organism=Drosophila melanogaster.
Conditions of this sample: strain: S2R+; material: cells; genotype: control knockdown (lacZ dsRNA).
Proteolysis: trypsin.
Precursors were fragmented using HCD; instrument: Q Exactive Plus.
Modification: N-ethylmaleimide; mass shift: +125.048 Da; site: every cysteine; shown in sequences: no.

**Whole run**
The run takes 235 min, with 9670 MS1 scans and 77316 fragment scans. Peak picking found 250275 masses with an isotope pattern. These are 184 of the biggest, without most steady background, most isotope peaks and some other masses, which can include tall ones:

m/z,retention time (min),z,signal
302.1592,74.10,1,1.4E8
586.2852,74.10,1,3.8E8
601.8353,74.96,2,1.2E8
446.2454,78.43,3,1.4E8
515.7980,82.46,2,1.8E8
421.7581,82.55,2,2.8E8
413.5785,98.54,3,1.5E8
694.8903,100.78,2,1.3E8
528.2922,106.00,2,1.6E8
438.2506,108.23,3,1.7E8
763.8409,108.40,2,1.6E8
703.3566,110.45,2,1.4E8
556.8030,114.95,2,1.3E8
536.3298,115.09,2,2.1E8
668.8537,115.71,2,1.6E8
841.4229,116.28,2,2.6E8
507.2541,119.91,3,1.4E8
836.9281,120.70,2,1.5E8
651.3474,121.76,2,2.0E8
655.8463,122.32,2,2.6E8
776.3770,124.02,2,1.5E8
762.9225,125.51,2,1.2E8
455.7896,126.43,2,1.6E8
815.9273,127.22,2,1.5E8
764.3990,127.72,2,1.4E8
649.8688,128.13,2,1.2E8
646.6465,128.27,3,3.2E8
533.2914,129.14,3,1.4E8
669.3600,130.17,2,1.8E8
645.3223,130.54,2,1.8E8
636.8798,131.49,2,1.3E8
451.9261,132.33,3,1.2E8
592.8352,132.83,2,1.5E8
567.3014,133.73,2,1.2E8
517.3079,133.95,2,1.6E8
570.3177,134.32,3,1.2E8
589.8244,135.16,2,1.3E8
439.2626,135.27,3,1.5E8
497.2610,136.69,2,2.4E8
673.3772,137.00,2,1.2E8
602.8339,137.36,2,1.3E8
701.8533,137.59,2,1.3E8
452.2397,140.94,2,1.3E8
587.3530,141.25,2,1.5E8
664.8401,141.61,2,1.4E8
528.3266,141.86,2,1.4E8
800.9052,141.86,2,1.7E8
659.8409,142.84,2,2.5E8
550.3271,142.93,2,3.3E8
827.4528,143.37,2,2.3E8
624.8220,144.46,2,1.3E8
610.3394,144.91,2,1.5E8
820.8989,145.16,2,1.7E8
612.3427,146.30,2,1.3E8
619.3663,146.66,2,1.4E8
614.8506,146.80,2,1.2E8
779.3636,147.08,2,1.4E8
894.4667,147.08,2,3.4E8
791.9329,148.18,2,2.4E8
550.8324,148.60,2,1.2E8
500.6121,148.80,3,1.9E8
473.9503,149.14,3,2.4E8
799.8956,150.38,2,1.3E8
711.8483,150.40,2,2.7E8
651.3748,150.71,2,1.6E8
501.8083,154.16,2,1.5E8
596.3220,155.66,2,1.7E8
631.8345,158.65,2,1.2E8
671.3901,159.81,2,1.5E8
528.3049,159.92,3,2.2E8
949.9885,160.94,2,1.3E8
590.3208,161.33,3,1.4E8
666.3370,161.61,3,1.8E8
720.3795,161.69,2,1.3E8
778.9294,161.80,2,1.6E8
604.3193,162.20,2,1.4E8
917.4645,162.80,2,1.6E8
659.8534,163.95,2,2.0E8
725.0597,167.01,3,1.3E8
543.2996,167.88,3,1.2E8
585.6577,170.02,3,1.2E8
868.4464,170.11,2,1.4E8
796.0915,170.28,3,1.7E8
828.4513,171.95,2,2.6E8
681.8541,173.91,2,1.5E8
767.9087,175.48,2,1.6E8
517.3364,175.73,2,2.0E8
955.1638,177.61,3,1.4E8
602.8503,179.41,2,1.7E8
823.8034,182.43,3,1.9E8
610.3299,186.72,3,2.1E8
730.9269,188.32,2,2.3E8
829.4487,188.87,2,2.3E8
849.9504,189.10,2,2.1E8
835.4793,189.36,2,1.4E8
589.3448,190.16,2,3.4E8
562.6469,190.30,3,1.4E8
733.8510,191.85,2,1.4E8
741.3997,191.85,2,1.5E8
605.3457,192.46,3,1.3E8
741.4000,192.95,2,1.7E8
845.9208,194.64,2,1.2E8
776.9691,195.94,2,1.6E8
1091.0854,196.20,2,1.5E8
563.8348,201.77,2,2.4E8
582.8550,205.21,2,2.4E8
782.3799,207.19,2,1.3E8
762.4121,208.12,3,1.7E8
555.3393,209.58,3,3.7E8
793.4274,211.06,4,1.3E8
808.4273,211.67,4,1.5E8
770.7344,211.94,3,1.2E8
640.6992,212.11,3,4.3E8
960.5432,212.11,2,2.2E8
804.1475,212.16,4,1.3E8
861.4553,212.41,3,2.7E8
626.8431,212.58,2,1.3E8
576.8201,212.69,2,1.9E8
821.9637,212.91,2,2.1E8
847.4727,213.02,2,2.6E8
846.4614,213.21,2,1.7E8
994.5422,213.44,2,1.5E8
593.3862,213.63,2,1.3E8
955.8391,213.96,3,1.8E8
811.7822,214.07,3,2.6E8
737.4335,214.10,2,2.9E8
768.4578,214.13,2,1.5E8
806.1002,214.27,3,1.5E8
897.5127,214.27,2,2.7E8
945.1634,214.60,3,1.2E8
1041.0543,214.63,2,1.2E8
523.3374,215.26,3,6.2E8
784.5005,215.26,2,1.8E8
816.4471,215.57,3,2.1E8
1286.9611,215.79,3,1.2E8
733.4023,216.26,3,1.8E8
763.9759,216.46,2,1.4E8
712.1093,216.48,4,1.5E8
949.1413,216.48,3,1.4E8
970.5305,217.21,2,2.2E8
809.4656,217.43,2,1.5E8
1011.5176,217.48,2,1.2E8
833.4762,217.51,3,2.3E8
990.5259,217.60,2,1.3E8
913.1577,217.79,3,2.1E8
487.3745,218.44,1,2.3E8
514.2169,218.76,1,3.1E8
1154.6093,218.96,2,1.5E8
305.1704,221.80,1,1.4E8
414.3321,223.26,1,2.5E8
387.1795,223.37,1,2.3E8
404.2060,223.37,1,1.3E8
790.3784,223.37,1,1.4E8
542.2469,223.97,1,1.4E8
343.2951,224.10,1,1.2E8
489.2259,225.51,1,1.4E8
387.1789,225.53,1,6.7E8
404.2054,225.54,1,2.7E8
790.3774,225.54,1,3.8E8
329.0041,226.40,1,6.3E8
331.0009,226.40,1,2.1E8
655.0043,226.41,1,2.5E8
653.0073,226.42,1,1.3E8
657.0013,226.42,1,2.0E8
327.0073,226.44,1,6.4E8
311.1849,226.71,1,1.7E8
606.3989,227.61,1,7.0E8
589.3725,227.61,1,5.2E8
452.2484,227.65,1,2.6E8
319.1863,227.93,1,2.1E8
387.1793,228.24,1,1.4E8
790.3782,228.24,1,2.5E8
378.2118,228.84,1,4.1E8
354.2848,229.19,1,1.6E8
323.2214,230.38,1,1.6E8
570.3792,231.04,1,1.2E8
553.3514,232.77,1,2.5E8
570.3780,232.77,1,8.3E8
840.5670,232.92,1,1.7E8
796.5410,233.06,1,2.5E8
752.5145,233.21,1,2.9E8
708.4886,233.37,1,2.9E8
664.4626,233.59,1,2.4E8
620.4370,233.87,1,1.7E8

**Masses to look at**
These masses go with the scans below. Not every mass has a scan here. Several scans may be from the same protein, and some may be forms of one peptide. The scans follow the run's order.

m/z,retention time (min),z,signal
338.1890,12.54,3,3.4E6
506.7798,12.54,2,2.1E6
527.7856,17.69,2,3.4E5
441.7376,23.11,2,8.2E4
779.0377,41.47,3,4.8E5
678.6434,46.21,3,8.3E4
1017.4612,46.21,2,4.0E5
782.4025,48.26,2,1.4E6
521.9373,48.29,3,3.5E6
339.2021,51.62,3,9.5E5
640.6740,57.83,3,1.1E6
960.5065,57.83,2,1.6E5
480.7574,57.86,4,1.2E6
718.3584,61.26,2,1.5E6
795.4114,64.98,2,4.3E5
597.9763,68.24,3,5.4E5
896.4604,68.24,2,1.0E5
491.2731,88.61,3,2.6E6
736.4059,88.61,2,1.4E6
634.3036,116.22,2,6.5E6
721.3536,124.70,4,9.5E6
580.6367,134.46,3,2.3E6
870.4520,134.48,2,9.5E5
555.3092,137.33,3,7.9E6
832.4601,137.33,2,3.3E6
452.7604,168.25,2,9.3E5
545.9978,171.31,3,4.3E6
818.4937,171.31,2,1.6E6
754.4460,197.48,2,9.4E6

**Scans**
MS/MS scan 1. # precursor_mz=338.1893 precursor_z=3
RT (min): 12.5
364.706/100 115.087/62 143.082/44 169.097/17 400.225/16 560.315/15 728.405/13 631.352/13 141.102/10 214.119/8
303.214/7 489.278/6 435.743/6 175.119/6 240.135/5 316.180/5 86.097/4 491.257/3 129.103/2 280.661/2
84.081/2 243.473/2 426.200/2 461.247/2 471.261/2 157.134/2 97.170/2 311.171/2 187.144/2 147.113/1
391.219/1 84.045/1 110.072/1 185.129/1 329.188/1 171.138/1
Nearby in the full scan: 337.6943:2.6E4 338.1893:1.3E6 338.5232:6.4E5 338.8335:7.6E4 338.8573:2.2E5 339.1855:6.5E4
Matched peaks: 175.119 [y1 +R], 303.214 [y2 +K], 489.278 [y4 +GE], 560.315 [y5 +A], 280.661 [y5^2], 631.352 [y6 +A], 316.180 [y6^2], 728.405 [y7 +P], 364.706 [y7^2], 400.225 [y8^2 +A], 435.743 [y9^2 +A], 471.261 [y10^2 +A], 143.082 [b2 +AA], 214.119 [b3 +A], 391.219 [y8-H2O^2], 115.087 [a2], 141.102 [internal-AP-CO], 169.097 [internal-AP], 240.135 [internal-AAP], 311.171 [internal-AAAP], 426.200 [internal-PAAGE], 84.045 [E-H2O immonium], 84.081 [K-NH3 immonium]
Putative IDs:
1) AAAAPAAGEKR | 99%
Source protein: Valine--tRNA ligase (ValRS, Q960E6)

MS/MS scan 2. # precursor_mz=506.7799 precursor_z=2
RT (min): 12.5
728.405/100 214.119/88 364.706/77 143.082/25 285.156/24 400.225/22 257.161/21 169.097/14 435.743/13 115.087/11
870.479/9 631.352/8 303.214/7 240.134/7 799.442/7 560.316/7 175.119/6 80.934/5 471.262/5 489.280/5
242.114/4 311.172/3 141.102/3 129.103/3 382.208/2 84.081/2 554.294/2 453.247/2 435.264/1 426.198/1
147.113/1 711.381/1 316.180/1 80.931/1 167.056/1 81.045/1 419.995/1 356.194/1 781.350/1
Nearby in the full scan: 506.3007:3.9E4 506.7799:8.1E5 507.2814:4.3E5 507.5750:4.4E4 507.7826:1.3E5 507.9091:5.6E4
The same neutral mass as scan 1, at another charge and at about the same time. The peaks in common include that scan's y5, y6, y6^2, y7, y7^2, y8^2, y9^2 and y10^2.
Matched peaks: 175.119 [y1 +R], 303.214 [y2 +K], 489.280 [y4 +GE], 560.316 [y5 +A], 631.352 [y6 +A], 316.180 [y6^2], 728.405 [y7 +P], 364.706 [y7^2], 799.442 [y8 +A], 400.225 [y8^2], 870.479 [y9 +A], 435.743 [y9^2], 471.262 [y10^2 +A], 143.082 [b2 +AA], 214.119 [b3 +A], 285.156 [b4 +A], 382.208 [b5 +P], 453.247 [b6 +A], 711.381 [y7-NH3], 356.194 [y7-NH3^2], 115.087 [a2], 257.161 [a4], 141.102 [internal-AP-CO], 169.097 [internal-AP], 240.134 [internal-AAP], 311.172 [internal-AAAP], 426.198 [internal-PAAGE], 554.294 [internal-PAAGEK], 84.081 [K-NH3 immonium]
Putative IDs:
1) AAAAPAAGEKR | 99%
Source protein: Valine--tRNA ligase (ValRS, Q960E6)

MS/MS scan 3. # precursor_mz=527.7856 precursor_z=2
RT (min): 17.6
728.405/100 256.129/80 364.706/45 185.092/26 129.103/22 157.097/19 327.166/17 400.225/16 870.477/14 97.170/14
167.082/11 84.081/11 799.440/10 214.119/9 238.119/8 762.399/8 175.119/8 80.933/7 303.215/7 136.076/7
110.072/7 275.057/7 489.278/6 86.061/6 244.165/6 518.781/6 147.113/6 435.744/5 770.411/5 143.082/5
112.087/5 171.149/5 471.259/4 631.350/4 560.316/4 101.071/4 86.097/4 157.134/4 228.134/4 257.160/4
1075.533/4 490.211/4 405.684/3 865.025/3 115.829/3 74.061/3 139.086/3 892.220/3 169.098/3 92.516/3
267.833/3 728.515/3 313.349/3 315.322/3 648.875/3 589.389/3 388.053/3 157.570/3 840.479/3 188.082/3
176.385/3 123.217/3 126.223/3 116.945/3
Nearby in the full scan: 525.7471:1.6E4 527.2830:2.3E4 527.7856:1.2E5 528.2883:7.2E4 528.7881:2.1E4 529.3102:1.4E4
Compared with scan 1, this peptide measures about 42.01 Da heavier. The peaks in common include that scan's y4, y5, y6, y7, y7^2, y8^2, y9^2 and y10^2. Moved by the same mass: scan 1's b2 to 185.092, b3 to 256.129.
Matched peaks: 175.119 [y1 +R], 303.215 [y2 +K], 489.278 [y4 +GE], 560.316 [y5 +A], 631.350 [y6 +A], 728.405 [y7 +P], 364.706 [y7^2], 799.440 [y8 +A], 400.225 [y8^2], 870.477 [y9 +A], 435.744 [y9^2], 471.259 [y10^2 +A], 185.092 [b2 +(ac)-AA], 256.129 [b3 +A], 327.166 [b4 +A], 167.082 [b2-H2O], 238.119 [b3-H2O], 86.061 [a1], 157.097 [a2], 228.134 [a3], 518.781 [precursor-H2O^2], 143.082 [internal-AA], 169.098 [internal-AP], 214.119 [internal-AAA], 84.081 [K-NH3 immonium], 112.087 [R-NH3 immonium]
Putative IDs:
1) (ac)-AAAAPAAGEKR | 85%
Source protein: Valine--tRNA ligase (ValRS, Q960E6)

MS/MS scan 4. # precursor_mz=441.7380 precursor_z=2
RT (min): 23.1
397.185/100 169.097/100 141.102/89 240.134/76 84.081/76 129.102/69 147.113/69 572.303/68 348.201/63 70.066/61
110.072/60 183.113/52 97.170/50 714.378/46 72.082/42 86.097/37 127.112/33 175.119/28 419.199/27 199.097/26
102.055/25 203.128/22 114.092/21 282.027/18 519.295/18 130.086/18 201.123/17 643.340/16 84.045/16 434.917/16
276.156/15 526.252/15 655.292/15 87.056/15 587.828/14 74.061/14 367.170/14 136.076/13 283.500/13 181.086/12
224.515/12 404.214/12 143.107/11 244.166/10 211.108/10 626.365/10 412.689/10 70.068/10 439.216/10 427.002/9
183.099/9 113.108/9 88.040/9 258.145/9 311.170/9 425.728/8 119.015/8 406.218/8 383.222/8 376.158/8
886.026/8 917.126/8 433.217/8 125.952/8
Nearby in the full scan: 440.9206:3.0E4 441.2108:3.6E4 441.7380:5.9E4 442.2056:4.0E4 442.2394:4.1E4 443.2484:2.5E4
Matched peaks: 147.113 [y1 +K], 276.156 [y2 +E], 404.214 [y4 +AG], 572.303 [y6 +PA], 643.340 [y7 +A], 714.378 [y8 +A], 169.097 [b2 +(+26)-AA], 240.134 [b3 +A], 311.170 [b4 +A], 129.102 [y1-H2O], 130.086 [y1-NH3], 258.145 [y2-H2O], 141.102 [a2], 70.066 [P immonium], 84.045 [E-H2O immonium], 84.081 [K-NH3 immonium], 102.055 [E immonium]
Putative IDs:
1) (+26)-AAAAPAAGEK | 85%
Source protein: Valine--tRNA ligase (ValRS, Q960E6)

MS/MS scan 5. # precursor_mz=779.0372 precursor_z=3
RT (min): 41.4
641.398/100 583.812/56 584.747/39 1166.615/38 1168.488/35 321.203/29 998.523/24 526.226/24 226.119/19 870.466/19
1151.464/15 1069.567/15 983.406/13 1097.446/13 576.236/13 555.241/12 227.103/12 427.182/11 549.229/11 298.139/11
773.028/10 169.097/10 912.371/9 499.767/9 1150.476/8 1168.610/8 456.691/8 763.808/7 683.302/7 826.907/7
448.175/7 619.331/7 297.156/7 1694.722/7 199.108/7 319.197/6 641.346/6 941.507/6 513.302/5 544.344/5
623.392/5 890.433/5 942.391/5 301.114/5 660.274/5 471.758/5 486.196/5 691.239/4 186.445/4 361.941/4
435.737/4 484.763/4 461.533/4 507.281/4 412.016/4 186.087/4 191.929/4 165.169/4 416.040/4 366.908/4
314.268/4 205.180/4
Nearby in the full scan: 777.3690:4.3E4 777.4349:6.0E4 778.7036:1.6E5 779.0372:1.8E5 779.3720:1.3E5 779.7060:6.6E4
Matched peaks: 319.197 [y3 +TAK], 544.344 [y5 +PK], 641.398 [y6 +P], 321.203 [y6^2], 870.466 [y9 +GGD], 435.737 [y9^2], 941.507 [y10 +A], 998.523 [y11 +G], 499.767 [y11^2], 1069.567 [y12 +A], 1166.615 [y13 +P], 583.812 [y13^2], 619.331 [y14^2 +A], 890.433 [y19^2], 227.103 [b2 +PE], 298.139 [b3 +A], 427.182 [b4 +E], 555.241 [b5 +Q], 683.302 [b6 +Q], 912.371 [b8 +ND], 983.406 [b9 +A], 1097.446 [b10 +N], 1168.488 [b11 +A], 623.392 [y6-H2O], 1150.476 [b11-H2O], 1151.464 [b11-NH3], 199.108 [a2], 773.028 [precursor-NH3^3], 169.097 [internal-AP], 186.087 [internal-AN], 226.119 [internal-PAG], 297.156 [internal-APAG], 301.114 [internal-NDA], 486.196 [internal-QQND]
Putative IDs:
1) PEAEQQNDANAPAGAGGDPPKTAK at M+1 | 99%
Source protein: Valine--tRNA ligase (ValRS, Q960E6)

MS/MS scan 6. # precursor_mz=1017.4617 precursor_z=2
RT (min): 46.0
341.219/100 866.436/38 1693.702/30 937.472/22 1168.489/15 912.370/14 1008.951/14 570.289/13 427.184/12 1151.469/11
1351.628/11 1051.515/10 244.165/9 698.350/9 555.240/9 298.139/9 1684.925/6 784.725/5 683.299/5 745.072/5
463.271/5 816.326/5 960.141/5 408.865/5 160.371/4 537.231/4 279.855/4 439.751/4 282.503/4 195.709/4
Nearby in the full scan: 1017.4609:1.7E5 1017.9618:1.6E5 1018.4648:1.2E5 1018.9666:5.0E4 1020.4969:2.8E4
Matched peaks: 244.165 [y2 +PK], 341.219 [y3 +P], 570.289 [y6 +GGD], 698.350 [y8 +GA], 866.436 [y10 +PA], 937.472 [y11 +A], 1051.515 [y12 +N], 1351.628 [y15 +NDA], 298.139 [b3 +PEA], 427.184 [b4 +E], 555.240 [b5 +Q], 683.299 [b6 +Q], 912.370 [b8 +ND], 1168.489 [b11 +ANA], 1693.702 [b18], 537.231 [b5-H2O], 1151.469 [b11-NH3], 1008.951 [precursor-NH3^2]
Putative IDs:
1) PEAEQQNDANAPAGAGGDPPK | 99%
Source protein: Valine--tRNA ligase (ValRS, Q960E6)

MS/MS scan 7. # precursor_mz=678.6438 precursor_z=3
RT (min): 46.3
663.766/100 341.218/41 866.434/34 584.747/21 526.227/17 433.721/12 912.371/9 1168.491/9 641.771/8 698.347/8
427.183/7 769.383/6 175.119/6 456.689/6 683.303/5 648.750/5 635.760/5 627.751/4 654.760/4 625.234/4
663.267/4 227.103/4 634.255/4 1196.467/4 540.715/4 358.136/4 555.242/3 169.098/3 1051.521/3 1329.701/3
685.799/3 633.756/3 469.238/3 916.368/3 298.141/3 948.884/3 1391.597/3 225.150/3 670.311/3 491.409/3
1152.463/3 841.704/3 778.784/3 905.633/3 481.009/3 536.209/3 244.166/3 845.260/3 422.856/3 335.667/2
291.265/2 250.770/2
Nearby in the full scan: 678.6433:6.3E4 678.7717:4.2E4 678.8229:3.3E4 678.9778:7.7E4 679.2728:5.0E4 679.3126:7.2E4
The same neutral mass as scan 6, in a different charge state and at about the same time. The peaks in common include that scan's b6, b8, b11, y2, y3, y8, y10 and y12.
Matched peaks: 244.166 [y2 +PK], 341.218 [y3 +P], 698.347 [y8], 769.383 [y9 +A], 866.434 [y10 +P], 433.721 [y10^2], 469.238 [y11^2 +A], 1051.521 [y12 +N], 227.103 [b2 +PE], 298.141 [b3 +A], 427.183 [b4 +E], 555.242 [b5 +Q], 683.303 [b6 +Q], 912.371 [b8 +ND], 1168.491 [b11 +ANA], 358.136 [internal-QND]
Putative IDs:
1) PEAEQQNDANAPAGAGGDPPK | 99%
Source protein: Valine--tRNA ligase (ValRS, Q960E6)

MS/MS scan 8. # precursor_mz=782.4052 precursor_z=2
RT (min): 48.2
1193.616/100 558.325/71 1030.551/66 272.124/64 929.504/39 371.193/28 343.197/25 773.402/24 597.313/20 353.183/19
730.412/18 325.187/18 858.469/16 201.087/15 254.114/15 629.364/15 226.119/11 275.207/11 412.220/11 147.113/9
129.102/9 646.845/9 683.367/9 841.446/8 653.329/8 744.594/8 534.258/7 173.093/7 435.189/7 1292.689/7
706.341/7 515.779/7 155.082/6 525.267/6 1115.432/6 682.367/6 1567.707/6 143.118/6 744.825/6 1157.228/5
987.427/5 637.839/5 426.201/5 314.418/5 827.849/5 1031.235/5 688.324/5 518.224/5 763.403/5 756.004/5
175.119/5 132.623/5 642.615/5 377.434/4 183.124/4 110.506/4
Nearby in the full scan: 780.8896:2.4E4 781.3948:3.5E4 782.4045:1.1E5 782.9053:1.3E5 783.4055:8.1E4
Matched peaks: 147.113 [y1 +K], 275.207 [y2 +K], 558.325 [y5 +PGE], 629.364 [y6 +A], 730.412 [y7 +T], 858.469 [y8 +Q], 929.504 [y9 +A], 1030.551 [y10 +T], 515.779 [y10^2], 1193.616 [y11 +Y], 597.313 [y11^2], 1292.689 [y12 +V], 646.845 [y12^2], 682.367 [y13^2 +A], 201.087 [b2 +EA], 272.124 [b3 +A], 371.193 [b4 +V], 534.258 [b5 +Y], 706.341 [b7 +TA], 129.102 [y1-H2O], 841.446 [y8-NH3], 637.839 [y12-H2O^2], 254.114 [b3-H2O], 353.183 [b4-H2O], 688.324 [b7-H2O], 173.093 [a2], 343.197 [a4], 773.402 [precursor-H2O^2], 155.082 [internal-PG], 226.119 [internal-APG], 412.220 [internal-PGEK]
Putative IDs:
1) EAAVYTAQTAPGEKK | 99%
Source protein: Valine--tRNA ligase (ValRS, Q960E6)

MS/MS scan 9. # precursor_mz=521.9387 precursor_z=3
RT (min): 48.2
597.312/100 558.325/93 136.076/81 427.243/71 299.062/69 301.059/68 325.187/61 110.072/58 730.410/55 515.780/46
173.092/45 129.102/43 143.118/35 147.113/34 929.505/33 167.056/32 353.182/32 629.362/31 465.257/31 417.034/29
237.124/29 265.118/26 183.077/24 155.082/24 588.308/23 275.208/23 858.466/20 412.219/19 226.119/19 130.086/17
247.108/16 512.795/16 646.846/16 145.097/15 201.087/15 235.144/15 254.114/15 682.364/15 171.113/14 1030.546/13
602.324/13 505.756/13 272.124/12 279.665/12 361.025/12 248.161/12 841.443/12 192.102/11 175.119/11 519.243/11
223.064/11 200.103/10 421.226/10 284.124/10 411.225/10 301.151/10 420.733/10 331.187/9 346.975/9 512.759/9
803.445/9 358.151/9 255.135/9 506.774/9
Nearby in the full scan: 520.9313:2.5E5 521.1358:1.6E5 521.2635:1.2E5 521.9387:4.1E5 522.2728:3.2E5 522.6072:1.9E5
The same neutral mass as scan 8, at another charge and at about the same time. Recurring here: scan 8's y7, y8, y9, y10, y10^2, y11^2, y12^2 and y13^2.
Matched peaks: 147.113 [y1 +K], 275.208 [y2 +K], 558.325 [y5 +PGE], 279.665 [y5^2], 629.362 [y6 +A], 730.410 [y7 +T], 858.466 [y8 +Q], 929.505 [y9 +A], 465.257 [y9^2], 1030.546 [y10 +T], 515.780 [y10^2], 597.312 [y11^2 +Y], 646.846 [y12^2 +V], 682.364 [y13^2 +A], 201.087 [b2 +EA], 272.124 [b3 +A], 129.102 [y1-H2O], 130.086 [y1-NH3], 841.443 [y8-NH3], 420.733 [y8-H2O^2], 421.226 [y8-NH3^2], 506.774 [y10-H2O^2], 588.308 [y11-H2O^2], 183.077 [b2-H2O], 254.114 [b3-H2O], 353.182 [b4-H2O], 173.092 [a2], 143.118 [internal-AV-CO], 155.082 [internal-PG], 171.113 [internal-AV], 200.103 [internal-AQ], 226.119 [internal-APG], 237.124 [internal-YT-CO], 247.108 [internal-YT-H2O], 265.118 [internal-YT], 284.124 [internal-PGE], 301.151 [internal-TAQ], 412.219 [internal-PGEK], 136.076 [Y immonium]
Putative IDs:
1) EAAVYTAQTAPGEKK | 99%
Source protein: Valine--tRNA ligase (ValRS, Q960E6)

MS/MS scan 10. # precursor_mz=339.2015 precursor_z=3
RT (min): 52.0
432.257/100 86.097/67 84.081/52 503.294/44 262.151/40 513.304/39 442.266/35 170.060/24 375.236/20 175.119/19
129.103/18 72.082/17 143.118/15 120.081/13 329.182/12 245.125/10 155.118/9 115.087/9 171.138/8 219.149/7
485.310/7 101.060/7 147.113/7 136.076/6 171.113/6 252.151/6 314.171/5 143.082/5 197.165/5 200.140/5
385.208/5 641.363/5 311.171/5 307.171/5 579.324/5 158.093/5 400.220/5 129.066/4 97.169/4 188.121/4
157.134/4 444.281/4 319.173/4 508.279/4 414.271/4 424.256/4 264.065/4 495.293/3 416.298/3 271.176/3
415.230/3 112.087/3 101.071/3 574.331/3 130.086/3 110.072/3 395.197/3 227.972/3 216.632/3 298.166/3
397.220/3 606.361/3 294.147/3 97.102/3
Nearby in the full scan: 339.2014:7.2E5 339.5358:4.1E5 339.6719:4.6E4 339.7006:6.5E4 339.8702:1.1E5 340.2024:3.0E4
Matched peaks: 175.119 [y1 +R], 262.151 [y2 +S], 375.236 [y3 +L], 188.121 [y3^2], 432.257 [y4 +G], 216.632 [y4^2], 503.294 [y5 +A], 252.151 [y5^2], 574.331 [y6 +A], 200.140 [b2 +KA], 329.182 [b3 +E], 442.266 [b4 +L], 513.304 [b5 +A], 641.363 [b7 +AG], 158.093 [y1-NH3], 245.125 [y2-NH3], 415.230 [y4-NH3], 400.220 [y8-NH3^2], 311.171 [b3-H2O], 424.256 [b4-H2O], 495.293 [b5-H2O], 414.271 [a4], 485.310 [a5], 101.071 [internal-AG-CO], 115.087 [internal-AA-CO], 129.066 [internal-AG], 143.082 [internal-AA], 143.118 [internal-GL-CO], 171.113 [internal-GL], 314.171 [internal-AEL], 385.208 [internal-AELA], 84.081 [K-NH3 immonium], 86.097 [L/I immonium], 112.087 [R-NH3 immonium]
Putative IDs:
1) KAELAAGLSR | 99%
Source protein: Activated Cdc42 kinase-like (Ack-like, Q9I7F7)

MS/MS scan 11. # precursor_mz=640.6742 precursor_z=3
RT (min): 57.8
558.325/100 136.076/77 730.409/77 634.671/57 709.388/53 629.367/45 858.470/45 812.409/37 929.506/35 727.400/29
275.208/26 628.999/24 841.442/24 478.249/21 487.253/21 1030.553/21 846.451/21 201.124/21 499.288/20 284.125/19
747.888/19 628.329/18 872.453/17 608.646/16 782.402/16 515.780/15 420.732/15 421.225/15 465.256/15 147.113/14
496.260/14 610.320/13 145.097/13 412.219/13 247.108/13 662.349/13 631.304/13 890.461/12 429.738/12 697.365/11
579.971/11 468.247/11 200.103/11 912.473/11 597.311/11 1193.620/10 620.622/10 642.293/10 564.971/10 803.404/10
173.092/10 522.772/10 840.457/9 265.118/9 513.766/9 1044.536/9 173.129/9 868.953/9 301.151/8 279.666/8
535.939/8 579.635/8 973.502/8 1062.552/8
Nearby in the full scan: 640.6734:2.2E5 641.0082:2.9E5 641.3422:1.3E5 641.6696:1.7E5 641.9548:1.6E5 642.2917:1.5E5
Compared with scan 8, the neutral mass is about 356.20 Da heavier. The peaks in common include that scan's y6, y7, y8, y9, y10, y10^2, y11 and y11^2. Shifted by that mass: scan 8's b3 to 628.329 (b6 here), b4 to 727.400 (b7 here), b5 to 890.461 (b8 here), b7 to 1062.552 (b10 here).
Matched peaks: 147.113 [y1 +K], 275.208 [y2 +K], 558.325 [y5 +PGE], 279.666 [y5^2], 629.367 [y6 +A], 730.409 [y7 +T], 858.470 [y8 +Q], 429.738 [y8^2], 929.506 [y9 +A], 465.256 [y9^2], 1030.553 [y10 +T], 515.780 [y10^2], 1193.620 [y11 +Y], 597.311 [y11^2], 782.402 [y15^2], 846.451 [y16^2 +K], 628.329 [b6], 727.400 [b7 +V], 890.461 [b8 +Y], 496.260 [b9^2 +T], 1062.552 [b10 +A], 840.457 [y8-H2O], 841.442 [y8-NH3], 420.732 [y8-H2O^2], 421.225 [y8-NH3^2], 912.473 [y9-NH3], 468.247 [b4-H2O], 610.320 [b6-H2O], 709.388 [b7-H2O], 872.453 [b8-H2O], 973.502 [b9-H2O], 487.253 [b9-H2O^2], 1044.536 [b10-H2O], 522.772 [b10-H2O^2], 201.124 [a2], 634.671 [precursor-H2O^3], 145.097 [internal-TA-CO], 173.092 [internal-TA], 200.103 [internal-AQ], 247.108 [internal-YT-H2O], 265.118 [internal-YT], 284.125 [internal-PGE], 301.151 [internal-TAQ], 412.219 [internal-PGEK], 136.076 [Y immonium]
Putative IDs:
1) EVKEAAVYTAQTAPGEKK | 99%
Source protein: Valine--tRNA ligase (ValRS, Q960E6)

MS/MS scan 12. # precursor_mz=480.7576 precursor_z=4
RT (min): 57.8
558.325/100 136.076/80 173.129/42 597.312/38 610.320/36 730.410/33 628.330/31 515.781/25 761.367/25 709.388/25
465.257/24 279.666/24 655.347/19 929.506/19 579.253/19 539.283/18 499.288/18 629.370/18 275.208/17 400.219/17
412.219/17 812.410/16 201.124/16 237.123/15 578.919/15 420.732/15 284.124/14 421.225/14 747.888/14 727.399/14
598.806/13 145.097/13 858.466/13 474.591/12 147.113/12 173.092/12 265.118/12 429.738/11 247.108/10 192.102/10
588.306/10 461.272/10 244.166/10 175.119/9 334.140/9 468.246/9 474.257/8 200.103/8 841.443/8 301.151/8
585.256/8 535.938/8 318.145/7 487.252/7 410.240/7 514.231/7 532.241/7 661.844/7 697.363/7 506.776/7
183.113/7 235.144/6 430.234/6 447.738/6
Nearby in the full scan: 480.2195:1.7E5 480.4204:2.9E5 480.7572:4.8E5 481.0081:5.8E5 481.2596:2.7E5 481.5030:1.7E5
The same neutral mass as scan 11, in a different charge state and at about the same time. Recurring here: that scan's y5^2, y7, y8, y8^2, y9, y9^2, y10^2 and y11^2.
Matched peaks: 147.113 [y1 +K], 275.208 [y2 +K], 461.272 [y4 +GE], 558.325 [y5 +P], 279.666 [y5^2], 730.410 [y7 +TA], 858.466 [y8 +Q], 429.738 [y8^2], 929.506 [y9 +A], 465.257 [y9^2], 515.781 [y10^2 +T], 597.312 [y11^2 +Y], 628.330 [b6], 727.399 [b7 +V], 841.443 [y8-NH3], 420.732 [y8-H2O^2], 421.225 [y8-NH3^2], 506.776 [y10-H2O^2], 588.306 [y11-H2O^2], 468.246 [b4-H2O], 539.283 [b5-H2O], 610.320 [b6-H2O], 709.388 [b7-H2O], 487.252 [b9-H2O^2], 201.124 [a2], 145.097 [internal-TA-CO], 173.092 [internal-TA], 200.103 [internal-AQ], 237.123 [internal-YT-CO], 247.108 [internal-YT-H2O], 265.118 [internal-YT], 284.124 [internal-PGE], 301.151 [internal-TAQ], 400.219 [internal-KEAA], 412.219 [internal-PGEK], 136.076 [Y immonium]
Putative IDs:
1) EVKEAAVYTAQTAPGEKK | 99%
Source protein: Valine--tRNA ligase (ValRS, Q960E6)

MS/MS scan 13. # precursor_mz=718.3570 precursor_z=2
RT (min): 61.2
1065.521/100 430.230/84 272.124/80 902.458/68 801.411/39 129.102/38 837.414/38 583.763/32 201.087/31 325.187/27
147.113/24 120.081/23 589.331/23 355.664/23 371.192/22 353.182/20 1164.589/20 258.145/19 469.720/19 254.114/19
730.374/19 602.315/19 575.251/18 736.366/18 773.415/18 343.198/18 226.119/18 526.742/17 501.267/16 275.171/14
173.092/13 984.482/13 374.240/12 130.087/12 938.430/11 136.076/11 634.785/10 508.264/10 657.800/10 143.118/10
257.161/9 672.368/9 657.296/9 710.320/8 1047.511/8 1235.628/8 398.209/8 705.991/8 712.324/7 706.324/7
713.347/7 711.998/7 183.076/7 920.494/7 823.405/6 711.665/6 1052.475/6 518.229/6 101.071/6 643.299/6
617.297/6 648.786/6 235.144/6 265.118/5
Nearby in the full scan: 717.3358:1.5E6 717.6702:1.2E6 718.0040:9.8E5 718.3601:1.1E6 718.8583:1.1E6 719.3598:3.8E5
Relative to scan 9, the neutral mass is about 128.09 Da lighter. The peaks in common include scan 9's b2, b3 and y1. Shifted by that mass: scan 9's y5 to 430.230 (y4 here), y6 to 501.267 (y5 here), y7 to 602.315 (y6 here), y8 to 730.374 (y7 here), y9 to 801.411 (y8 here).
Matched peaks: 147.113 [y1 +K], 430.230 [y4 +PGE], 501.267 [y5 +A], 602.315 [y6 +T], 730.374 [y7 +Q], 801.411 [y8 +A], 902.458 [y9 +T], 1065.521 [y10 +Y], 1164.589 [y11 +V], 1235.628 [y12 +A], 201.087 [b2 +EA], 272.124 [b3 +A], 371.192 [b4 +V], 129.102 [y1-H2O], 130.087 [y1-NH3], 258.145 [y2-H2O], 713.347 [y7-NH3], 1047.511 [y10-H2O], 183.076 [b2-H2O], 254.114 [b3-H2O], 353.182 [b4-H2O], 617.297 [b6-H2O], 173.092 [a2], 343.198 [a4], 226.119 [internal-APG], 265.118 [internal-YT], 101.071 [Q immonium], 136.076 [Y immonium]
Putative IDs:
1) EAAVYTAQTAPGEK | 99%
Source protein: Valine--tRNA ligase (ValRS, Q960E6)
Probable co-eluting peptide: KGGAGHSDLDNNFTM(ox)SQVQK, 3+, precursor 717.34. Ions: 275.171 [y2], 374.240 [y3], 508.264 [b6], 589.331 [y5], 710.320 [b8], 736.366 [y6], 823.405 [b9], 837.414 [y7], 938.430 [b10], 984.482 [y8], 1052.475 [b11]

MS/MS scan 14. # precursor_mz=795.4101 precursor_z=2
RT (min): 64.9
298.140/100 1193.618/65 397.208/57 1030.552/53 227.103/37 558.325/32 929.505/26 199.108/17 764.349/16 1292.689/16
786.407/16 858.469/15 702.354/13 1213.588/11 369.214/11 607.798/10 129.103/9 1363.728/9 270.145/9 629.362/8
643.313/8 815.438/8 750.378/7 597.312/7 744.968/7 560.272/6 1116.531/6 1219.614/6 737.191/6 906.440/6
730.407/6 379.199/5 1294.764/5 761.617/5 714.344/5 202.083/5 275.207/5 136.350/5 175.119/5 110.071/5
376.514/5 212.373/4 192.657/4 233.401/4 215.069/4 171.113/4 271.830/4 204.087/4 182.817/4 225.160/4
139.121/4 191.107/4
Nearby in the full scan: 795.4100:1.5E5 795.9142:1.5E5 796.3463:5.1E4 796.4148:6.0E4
Compared with scan 8, the neutral mass is about 26.01 Da heavier. Shared peaks include scan 8's y6, y7, y8, y9, y10, y11, y11^2 and y12. Moved by the same mass: scan 8's b2 to 227.103, b3 to 298.140, b4 to 397.208, b5 to 560.272.
Matched peaks: 275.207 [y2 +KK], 558.325 [y5 +PGE], 629.362 [y6 +A], 730.407 [y7 +T], 858.469 [y8 +Q], 929.505 [y9 +A], 1030.552 [y10 +T], 1193.618 [y11 +Y], 597.312 [y11^2], 1292.689 [y12 +V], 1363.728 [y13 +A], 227.103 [b2 +(+26)-EA], 298.140 [b3 +A], 397.208 [b4 +V], 560.272 [b5 +Y], 129.103 [y1-H2O], 379.199 [b4-H2O], 643.313 [b6-H2O], 714.344 [b7-H2O], 199.108 [a2], 270.145 [a3], 369.214 [a4], 786.407 [precursor-H2O^2], 171.113 [internal-AV]
Putative IDs:
1) (+26)-EAAVYTAQTAPGEKK | 90%
Source protein: Valine--tRNA ligase (ValRS, Q960E6)

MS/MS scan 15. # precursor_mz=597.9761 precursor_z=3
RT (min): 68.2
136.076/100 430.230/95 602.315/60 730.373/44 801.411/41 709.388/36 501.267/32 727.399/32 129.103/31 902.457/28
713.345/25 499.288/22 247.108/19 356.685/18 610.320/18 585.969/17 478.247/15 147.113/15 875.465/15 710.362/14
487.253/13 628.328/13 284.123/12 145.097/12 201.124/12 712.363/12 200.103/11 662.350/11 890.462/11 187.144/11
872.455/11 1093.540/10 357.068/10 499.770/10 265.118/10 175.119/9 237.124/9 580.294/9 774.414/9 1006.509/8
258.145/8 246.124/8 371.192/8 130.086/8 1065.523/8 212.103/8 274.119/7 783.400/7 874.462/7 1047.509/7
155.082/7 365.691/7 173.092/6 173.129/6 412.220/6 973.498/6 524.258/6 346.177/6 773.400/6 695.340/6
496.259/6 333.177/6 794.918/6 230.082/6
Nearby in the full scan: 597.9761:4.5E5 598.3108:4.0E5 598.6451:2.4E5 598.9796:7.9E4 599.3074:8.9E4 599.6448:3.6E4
Against scan 11, the neutral mass is about 128.09 Da lighter. The peaks in common include scan 11's b6, b7, b8, b9^2 and y1. Moved by the same mass, divided by the ion's charge: scan 11's y5 to 430.230 (y4 here), y6 to 501.267 (y5 here), y7 to 602.315 (y6 here), y8 to 730.373 (y7 here), y8^2 to 365.691 (y7^2 here).
Matched peaks: 147.113 [y1 +K], 333.177 [y3 +GE], 430.230 [y4 +P], 501.267 [y5 +A], 602.315 [y6 +T], 730.373 [y7 +Q], 365.691 [y7^2], 801.411 [y8 +A], 902.457 [y9 +T], 1065.523 [y10 +Y], 628.328 [b6], 727.399 [b7 +V], 890.462 [b8 +Y], 496.259 [b9^2 +T], 129.103 [y1-H2O], 130.086 [y1-NH3], 258.145 [y2-H2O], 412.220 [y4-H2O], 712.363 [y7-H2O], 713.345 [y7-NH3], 356.685 [y7-H2O^2], 783.400 [y8-H2O], 1047.509 [y10-H2O], 524.258 [y10-H2O^2], 773.400 [y15-H2O^2], 610.320 [b6-H2O], 709.388 [b7-H2O], 872.455 [b8-H2O], 973.498 [b9-H2O], 487.253 [b9-H2O^2], 201.124 [a2], 145.097 [internal-TA-CO], 155.082 [internal-PG], 173.092 [internal-TA], 200.103 [internal-AQ], 237.124 [internal-YT-CO], 247.108 [internal-YT-H2O], 265.118 [internal-YT], 284.123 [internal-PGE], 371.192 [internal-EAAV], 136.076 [Y immonium]
Putative IDs:
1) EVKEAAVYTAQTAPGEK | 99%
Source protein: Valine--tRNA ligase (ValRS, Q960E6)

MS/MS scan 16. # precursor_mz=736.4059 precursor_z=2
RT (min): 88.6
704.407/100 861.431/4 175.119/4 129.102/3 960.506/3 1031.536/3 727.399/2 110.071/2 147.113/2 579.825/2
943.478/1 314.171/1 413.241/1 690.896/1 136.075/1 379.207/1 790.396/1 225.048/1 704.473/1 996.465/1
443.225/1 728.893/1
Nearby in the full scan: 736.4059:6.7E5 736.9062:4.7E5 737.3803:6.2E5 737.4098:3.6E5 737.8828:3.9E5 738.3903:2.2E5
Matched peaks: 175.119 [y1 +R], 960.506 [y9], 579.825 [y11^2 +VV], 314.171 [b3 +AIE], 413.241 [b4 +V], 943.478 [y9-NH3], 704.407 [precursor-CH4SO^2], 727.399 [precursor-H2O^2]
Putative IDs:
1) AIEVVAAVRPSGM(ox)R | 90%
Source protein: Activated Cdc42 kinase-like (Ack-like, Q9I7F7)
Probable co-eluting peptide: ASVNAAVASGDAAEIK, 2+, precursor 737.38. Ions: 147.113 [y1], 443.225 [b5], 790.396 [y8], 861.431 [y9], 1031.536 [y11]

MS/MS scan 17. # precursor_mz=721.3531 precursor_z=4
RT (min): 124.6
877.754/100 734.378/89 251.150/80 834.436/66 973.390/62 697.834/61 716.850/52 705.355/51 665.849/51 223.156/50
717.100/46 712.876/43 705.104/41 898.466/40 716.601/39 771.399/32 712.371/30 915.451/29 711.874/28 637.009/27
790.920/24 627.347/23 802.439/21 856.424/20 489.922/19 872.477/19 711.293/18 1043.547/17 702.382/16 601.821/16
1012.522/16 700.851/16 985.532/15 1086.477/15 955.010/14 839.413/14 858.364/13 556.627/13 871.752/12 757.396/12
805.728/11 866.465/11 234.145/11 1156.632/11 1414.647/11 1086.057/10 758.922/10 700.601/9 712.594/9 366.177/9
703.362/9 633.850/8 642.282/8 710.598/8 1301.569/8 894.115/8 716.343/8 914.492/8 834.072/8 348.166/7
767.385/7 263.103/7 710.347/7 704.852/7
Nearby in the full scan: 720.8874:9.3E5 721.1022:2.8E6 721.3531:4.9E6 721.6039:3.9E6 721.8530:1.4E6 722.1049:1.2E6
Matched peaks: 601.821 [y10^2], 665.849 [y11^2 +Q], 489.922 [y12^3 +H], 790.920 [y13^2 +L], 834.436 [y14^2 +S], 556.627 [y14^3], 898.466 [y15^2 +Q], 955.010 [y16^2 +L], 637.009 [y16^3], 1012.522 [y17^2 +D], 1086.057 [y18^2 +F], 767.385 [y19^3 +E], 805.728 [y20^3 +D], 839.413 [y21^3 +T], 877.754 [y22^3 +D], 915.451 [y23^3 +L], 251.150 [b2 +HL], 366.177 [b3 +D], 711.293 [b6 +TDE], 858.364 [b7 +F], 973.390 [b8 +D], 1086.477 [b9 +L], 1301.569 [b11 +QS], 1414.647 [b12 +L], 633.850 [y11-CH4SO^2], 758.922 [y13-CH4SO^2], 802.439 [y14-CH4SO^2], 866.465 [y15-CH4SO^2], 348.166 [b3-H2O], 642.282 [b11-H2O^2], 223.156 [a2], 705.104 [precursor-CH4SO^4], 716.601 [precursor-H2O^4], 716.850 [precursor-NH3^4], 263.103 [internal-FD], 705.355 [precursor-CH4SO^4 M+1], 717.100 [precursor-NH3^4 M+1]
Putative IDs:
1) HLDTDEFDLQSLHQSQRPM(ox)TLPTR at M+1 | 90%
2) HLDTDEFDLQSLHQSQRP(ox)MTLPTR at M+1 | 10%
These differ only in where the modification sits.
Source protein: Activated Cdc42 kinase-like (Ack-like, Q9I7F7)

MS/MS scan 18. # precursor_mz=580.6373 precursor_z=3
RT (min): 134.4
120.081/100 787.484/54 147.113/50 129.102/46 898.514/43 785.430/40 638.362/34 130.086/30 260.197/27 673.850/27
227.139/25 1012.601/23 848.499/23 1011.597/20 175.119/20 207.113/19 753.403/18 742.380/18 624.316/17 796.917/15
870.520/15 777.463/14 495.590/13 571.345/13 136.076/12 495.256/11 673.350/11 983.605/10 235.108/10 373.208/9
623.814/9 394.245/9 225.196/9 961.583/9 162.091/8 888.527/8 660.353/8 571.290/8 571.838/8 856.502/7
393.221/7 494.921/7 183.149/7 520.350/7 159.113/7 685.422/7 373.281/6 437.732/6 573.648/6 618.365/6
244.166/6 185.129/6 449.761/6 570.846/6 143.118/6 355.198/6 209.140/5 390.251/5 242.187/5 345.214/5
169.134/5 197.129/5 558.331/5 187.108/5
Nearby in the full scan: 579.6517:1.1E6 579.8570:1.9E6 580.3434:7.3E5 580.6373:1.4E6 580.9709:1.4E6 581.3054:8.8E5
Matched peaks: 147.113 [y1 +K], 777.463 [y7], 848.499 [y8 +A], 961.583 [y9 +L], 660.353 [y12^2 +DNE], 753.403 [y14^2 +SV], 796.917 [y15^2 +S], 235.108 [b2 +FS], 129.102 [y1-H2O], 130.086 [y1-NH3], 207.113 [a2], 120.081 [F immonium]
Putative IDs:
1) FSSVDNELAGNALFKK | 90%
Source protein: Activated Cdc42 kinase-like (Ack-like, Q9I7F7)

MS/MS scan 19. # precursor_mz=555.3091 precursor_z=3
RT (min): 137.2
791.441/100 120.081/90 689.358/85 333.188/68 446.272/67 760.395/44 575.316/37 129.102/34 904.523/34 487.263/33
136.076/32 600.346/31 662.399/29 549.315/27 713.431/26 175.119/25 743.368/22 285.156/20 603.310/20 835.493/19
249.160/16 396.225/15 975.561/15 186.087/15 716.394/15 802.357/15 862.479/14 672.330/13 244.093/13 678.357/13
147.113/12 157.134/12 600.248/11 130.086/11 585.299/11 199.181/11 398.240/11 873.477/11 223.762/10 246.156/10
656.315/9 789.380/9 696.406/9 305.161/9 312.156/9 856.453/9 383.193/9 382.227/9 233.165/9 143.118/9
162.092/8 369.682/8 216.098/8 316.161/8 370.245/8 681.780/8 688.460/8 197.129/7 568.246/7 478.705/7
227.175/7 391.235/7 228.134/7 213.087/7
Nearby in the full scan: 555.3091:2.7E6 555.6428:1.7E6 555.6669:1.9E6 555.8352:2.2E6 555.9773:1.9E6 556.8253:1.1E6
Matched peaks: 175.119 [y1 +R], 246.156 [y2 +A], 333.188 [y3 +S], 446.272 [y4 +I], 575.316 [y5 +E], 689.358 [y6 +N], 760.395 [y7 +A], 873.477 [y8 +I], 227.175 [b2 +IL], 549.315 [b5 +NHA], 662.399 [b6 +I], 791.441 [b7 +E], 396.225 [b7^2], 904.523 [b8 +I], 975.561 [b9 +A], 316.161 [y3-NH3], 672.330 [y6-NH3], 743.368 [y7-NH3], 856.453 [y8-NH3], 199.181 [a2], 186.087 [internal-AN], 216.098 [internal-NE-CO], 228.134 [internal-LN], 244.093 [internal-NE]
Putative IDs:
1) ILNHAIEIANEISAR | 99%
Source protein: Activated Cdc42 kinase-like (Ack-like, Q9I7F7)

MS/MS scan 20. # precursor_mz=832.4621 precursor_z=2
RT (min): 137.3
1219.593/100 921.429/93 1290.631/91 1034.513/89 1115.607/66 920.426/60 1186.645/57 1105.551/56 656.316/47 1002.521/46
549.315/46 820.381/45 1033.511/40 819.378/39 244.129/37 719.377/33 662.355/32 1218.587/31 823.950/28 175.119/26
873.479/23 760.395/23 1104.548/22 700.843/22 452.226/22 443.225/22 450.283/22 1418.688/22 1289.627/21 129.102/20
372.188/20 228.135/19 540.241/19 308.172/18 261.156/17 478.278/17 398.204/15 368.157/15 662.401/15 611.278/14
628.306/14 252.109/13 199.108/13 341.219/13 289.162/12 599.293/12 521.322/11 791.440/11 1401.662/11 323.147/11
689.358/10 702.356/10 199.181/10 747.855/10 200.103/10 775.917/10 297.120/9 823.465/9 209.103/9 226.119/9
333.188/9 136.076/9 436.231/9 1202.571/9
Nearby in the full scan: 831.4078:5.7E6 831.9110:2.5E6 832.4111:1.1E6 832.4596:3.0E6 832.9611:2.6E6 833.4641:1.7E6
The same neutral mass as scan 19, at another charge and at about the same time. Recurring here: that scan's b5, b6, b7, y1, y3, y6, y7 and y8.
Matched peaks: 175.119 [y1 +R], 333.188 [y3 +SA], 689.358 [y6 +NEI], 760.395 [y7 +A], 873.479 [y8 +I], 1002.521 [y9 +E], 1115.607 [y10 +I], 1186.645 [y11 +A], 662.355 [y12^2 +H], 719.377 [y13^2 +N], 775.917 [y14^2 +L], 341.219 [b3 +ILN], 478.278 [b4 +H], 549.315 [b5 +A], 662.401 [b6 +I], 791.440 [b7 +E], 372.188 [y7-NH3^2], 199.181 [a2], 450.283 [a4], 521.322 [a5], 823.950 [precursor-NH3^2], 323.147 [internal-NHA], 436.231 [internal-LNHA]
Putative IDs:
1) ILNHAIEIANEISAR | 99%
Source protein: Activated Cdc42 kinase-like (Ack-like, Q9I7F7)
Probable co-eluting peptide: SGVQANALTYGFYNR, 2+, precursor 830.91. Ions: 244.129 [b3], 289.162 [y2], 443.225 [b5], 452.226 [y3], 599.293 [y4], 628.306 [b7], 656.316 [y5], 819.378 [y6], 920.426 [y7], 1033.511 [y8], 1104.548 [y9], 1218.587 [y10], 1289.627 [y11]

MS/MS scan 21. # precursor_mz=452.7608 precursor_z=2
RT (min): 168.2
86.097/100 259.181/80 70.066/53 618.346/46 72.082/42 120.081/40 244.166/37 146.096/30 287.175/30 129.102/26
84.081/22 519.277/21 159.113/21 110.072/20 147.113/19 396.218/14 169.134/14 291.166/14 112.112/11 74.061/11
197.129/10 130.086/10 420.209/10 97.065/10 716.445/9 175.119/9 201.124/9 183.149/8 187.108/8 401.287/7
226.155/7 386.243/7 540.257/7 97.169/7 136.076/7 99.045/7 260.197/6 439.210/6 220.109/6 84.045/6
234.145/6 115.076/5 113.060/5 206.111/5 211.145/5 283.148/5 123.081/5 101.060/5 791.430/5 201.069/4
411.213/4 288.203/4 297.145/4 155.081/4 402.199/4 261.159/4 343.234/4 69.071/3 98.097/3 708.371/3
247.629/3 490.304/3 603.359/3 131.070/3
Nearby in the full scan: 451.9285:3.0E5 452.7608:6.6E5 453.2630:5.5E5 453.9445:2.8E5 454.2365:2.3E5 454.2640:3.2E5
Matched peaks: no assignments
Putative IDs: none found

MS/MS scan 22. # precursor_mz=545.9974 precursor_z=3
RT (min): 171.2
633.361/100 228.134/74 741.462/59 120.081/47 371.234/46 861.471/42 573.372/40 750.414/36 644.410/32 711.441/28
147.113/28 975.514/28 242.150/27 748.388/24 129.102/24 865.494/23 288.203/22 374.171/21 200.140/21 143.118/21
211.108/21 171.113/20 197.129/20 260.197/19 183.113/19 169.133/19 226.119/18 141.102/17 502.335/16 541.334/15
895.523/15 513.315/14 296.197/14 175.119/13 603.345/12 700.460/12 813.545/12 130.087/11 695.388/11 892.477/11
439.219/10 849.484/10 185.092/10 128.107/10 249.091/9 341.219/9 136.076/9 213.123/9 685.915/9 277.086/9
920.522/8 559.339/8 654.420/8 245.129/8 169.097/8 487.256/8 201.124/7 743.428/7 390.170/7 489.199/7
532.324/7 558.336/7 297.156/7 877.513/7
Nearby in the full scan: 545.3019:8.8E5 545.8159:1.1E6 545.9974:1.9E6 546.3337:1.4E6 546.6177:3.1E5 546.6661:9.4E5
Matched peaks: 175.119 [y1 +R], 288.203 [y2 +L], 502.335 [y4 +TL], 573.372 [y5 +A], 644.410 [y6 +A], 741.462 [y7 +P], 371.234 [y7^2], 200.140 [b2 +KA], 541.334 [b5 +LLD], 654.420 [b6 +I], 711.441 [b7 +G], 895.523 [b9 +PS], 183.113 [b2-NH3], 296.197 [b3-NH3], 877.513 [b9-H2O]
Putative IDs:
1) KALLDIGPSPAATLLR | 99%
Source protein: Activated Cdc42 kinase-like (Ack-like, Q9I7F7)
Probable co-eluting peptide: GLAVFISDIR, 2+, precursor 545.82. Ions: 171.113 [b2], 242.150 [b3], 341.219 [b4], 603.345 [y5], 750.414 [y6], 849.484 [y7], 920.522 [y8]

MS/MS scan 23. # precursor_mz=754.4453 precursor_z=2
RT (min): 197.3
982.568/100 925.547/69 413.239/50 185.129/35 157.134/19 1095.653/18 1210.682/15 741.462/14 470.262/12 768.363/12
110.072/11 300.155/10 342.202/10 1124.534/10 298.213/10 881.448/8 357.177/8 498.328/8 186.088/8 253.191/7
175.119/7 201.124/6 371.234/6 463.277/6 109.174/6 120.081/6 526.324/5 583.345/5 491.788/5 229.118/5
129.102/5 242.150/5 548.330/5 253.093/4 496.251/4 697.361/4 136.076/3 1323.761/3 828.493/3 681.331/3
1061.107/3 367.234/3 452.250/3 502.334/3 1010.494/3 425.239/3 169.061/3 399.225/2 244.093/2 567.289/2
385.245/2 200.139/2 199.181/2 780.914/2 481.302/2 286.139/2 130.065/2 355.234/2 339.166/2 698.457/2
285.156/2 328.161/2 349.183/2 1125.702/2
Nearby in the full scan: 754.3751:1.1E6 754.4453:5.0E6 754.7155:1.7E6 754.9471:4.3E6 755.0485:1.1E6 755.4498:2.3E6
Relative to scan 22, the neutral mass is about 128.09 Da lighter. Recurring here: that scan's y1, y4, y7 and y7^2. Shifted by that mass: scan 22's b5 to 413.239 (b4 here), b6 to 526.324 (b5 here), b7 to 583.345 (b6 here).
Matched peaks: 175.119 [y1 +R], 502.334 [y4 +TLL], 741.462 [y7 +PAA], 371.234 [y7^2], 828.493 [y8 +S], 925.547 [y9 +P], 463.277 [y9^2], 982.568 [y10 +G], 491.788 [y10^2], 1095.653 [y11 +I], 548.330 [y11^2], 1210.682 [y12 +D], 1323.761 [y13 +L], 185.129 [b2 +AL], 298.213 [b3 +L], 413.239 [b4 +D], 526.324 [b5 +I], 583.345 [b6 +G], 157.134 [a2], 385.245 [a4], 498.328 [a5], 201.124 [internal-LD-CO], 229.118 [internal-LD], 286.139 [internal-DIG], 339.166 [internal-GPSP], 342.202 [internal-LLD], 399.225 [internal-LDIG]
Putative IDs:
1) ALLDIGPSPAATLLR | 99%
Source protein: Activated Cdc42 kinase-like (Ack-like, Q9I7F7)

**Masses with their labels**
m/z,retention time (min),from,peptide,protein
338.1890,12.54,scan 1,AAAAPAAGEKR,ValRS
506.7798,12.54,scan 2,AAAAPAAGEKR,ValRS
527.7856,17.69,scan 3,(ac)-AAAAPAAGEKR,ValRS
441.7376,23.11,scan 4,(+26)-AAAAPAAGEK,ValRS
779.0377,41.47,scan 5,PEAEQQNDANAPAGAGGDPPKTAK at M+1,ValRS
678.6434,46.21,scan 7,PEAEQQNDANAPAGAGGDPPK,ValRS
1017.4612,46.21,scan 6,PEAEQQNDANAPAGAGGDPPK,ValRS
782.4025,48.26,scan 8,EAAVYTAQTAPGEKK,ValRS
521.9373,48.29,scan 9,EAAVYTAQTAPGEKK,ValRS
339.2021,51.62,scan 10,KAELAAGLSR,Ack-like
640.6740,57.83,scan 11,EVKEAAVYTAQTAPGEKK,ValRS
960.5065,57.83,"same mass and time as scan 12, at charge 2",EVKEAAVYTAQTAPGEKK,ValRS
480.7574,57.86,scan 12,EVKEAAVYTAQTAPGEKK,ValRS
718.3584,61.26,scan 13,EAAVYTAQTAPGEK,ValRS
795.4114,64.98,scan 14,(+26)-EAAVYTAQTAPGEKK,ValRS
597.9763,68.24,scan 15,EVKEAAVYTAQTAPGEK,ValRS
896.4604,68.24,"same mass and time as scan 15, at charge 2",EVKEAAVYTAQTAPGEK,ValRS
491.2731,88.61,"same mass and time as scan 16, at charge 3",AIEVVAAVRPSGM(ox)R,Ack-like
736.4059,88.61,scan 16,AIEVVAAVRPSGM(ox)R,Ack-like
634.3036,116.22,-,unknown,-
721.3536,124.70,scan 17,HLDTDEFDLQSLHQSQRPM(ox)TLPTR at M+1 (site uncertain),Ack-like
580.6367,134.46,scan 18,FSSVDNELAGNALFKK,Ack-like
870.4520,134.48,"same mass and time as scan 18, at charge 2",FSSVDNELAGNALFKK,Ack-like
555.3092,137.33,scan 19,ILNHAIEIANEISAR,Ack-like
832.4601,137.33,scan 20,ILNHAIEIANEISAR,Ack-like
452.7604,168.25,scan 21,unknown,-
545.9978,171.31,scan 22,KALLDIGPSPAATLLR,Ack-like
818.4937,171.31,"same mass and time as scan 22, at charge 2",KALLDIGPSPAATLLR,Ack-like
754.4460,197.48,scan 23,ALLDIGPSPAATLLR,Ack-like

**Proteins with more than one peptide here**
- Scans 1, 2, 3, 4, 5, 6, 7, 8, 9, 11, 12, 13, 14 and 15: 8 peptides of Valine--tRNA ligase (ValRS, Q960E6). These scans cover residues 2-25, 48-58 and 67-84 of its 1049 residues.
- Scans 10, 16, 17, 18, 19, 20, 22 and 23: 7 peptides of Activated Cdc42 kinase-like (Ack-like, Q9I7F7). These scans cover residues 749-763, 854-893, 901-910, 1015-1028 and 1173-1188 of its 1337 residues.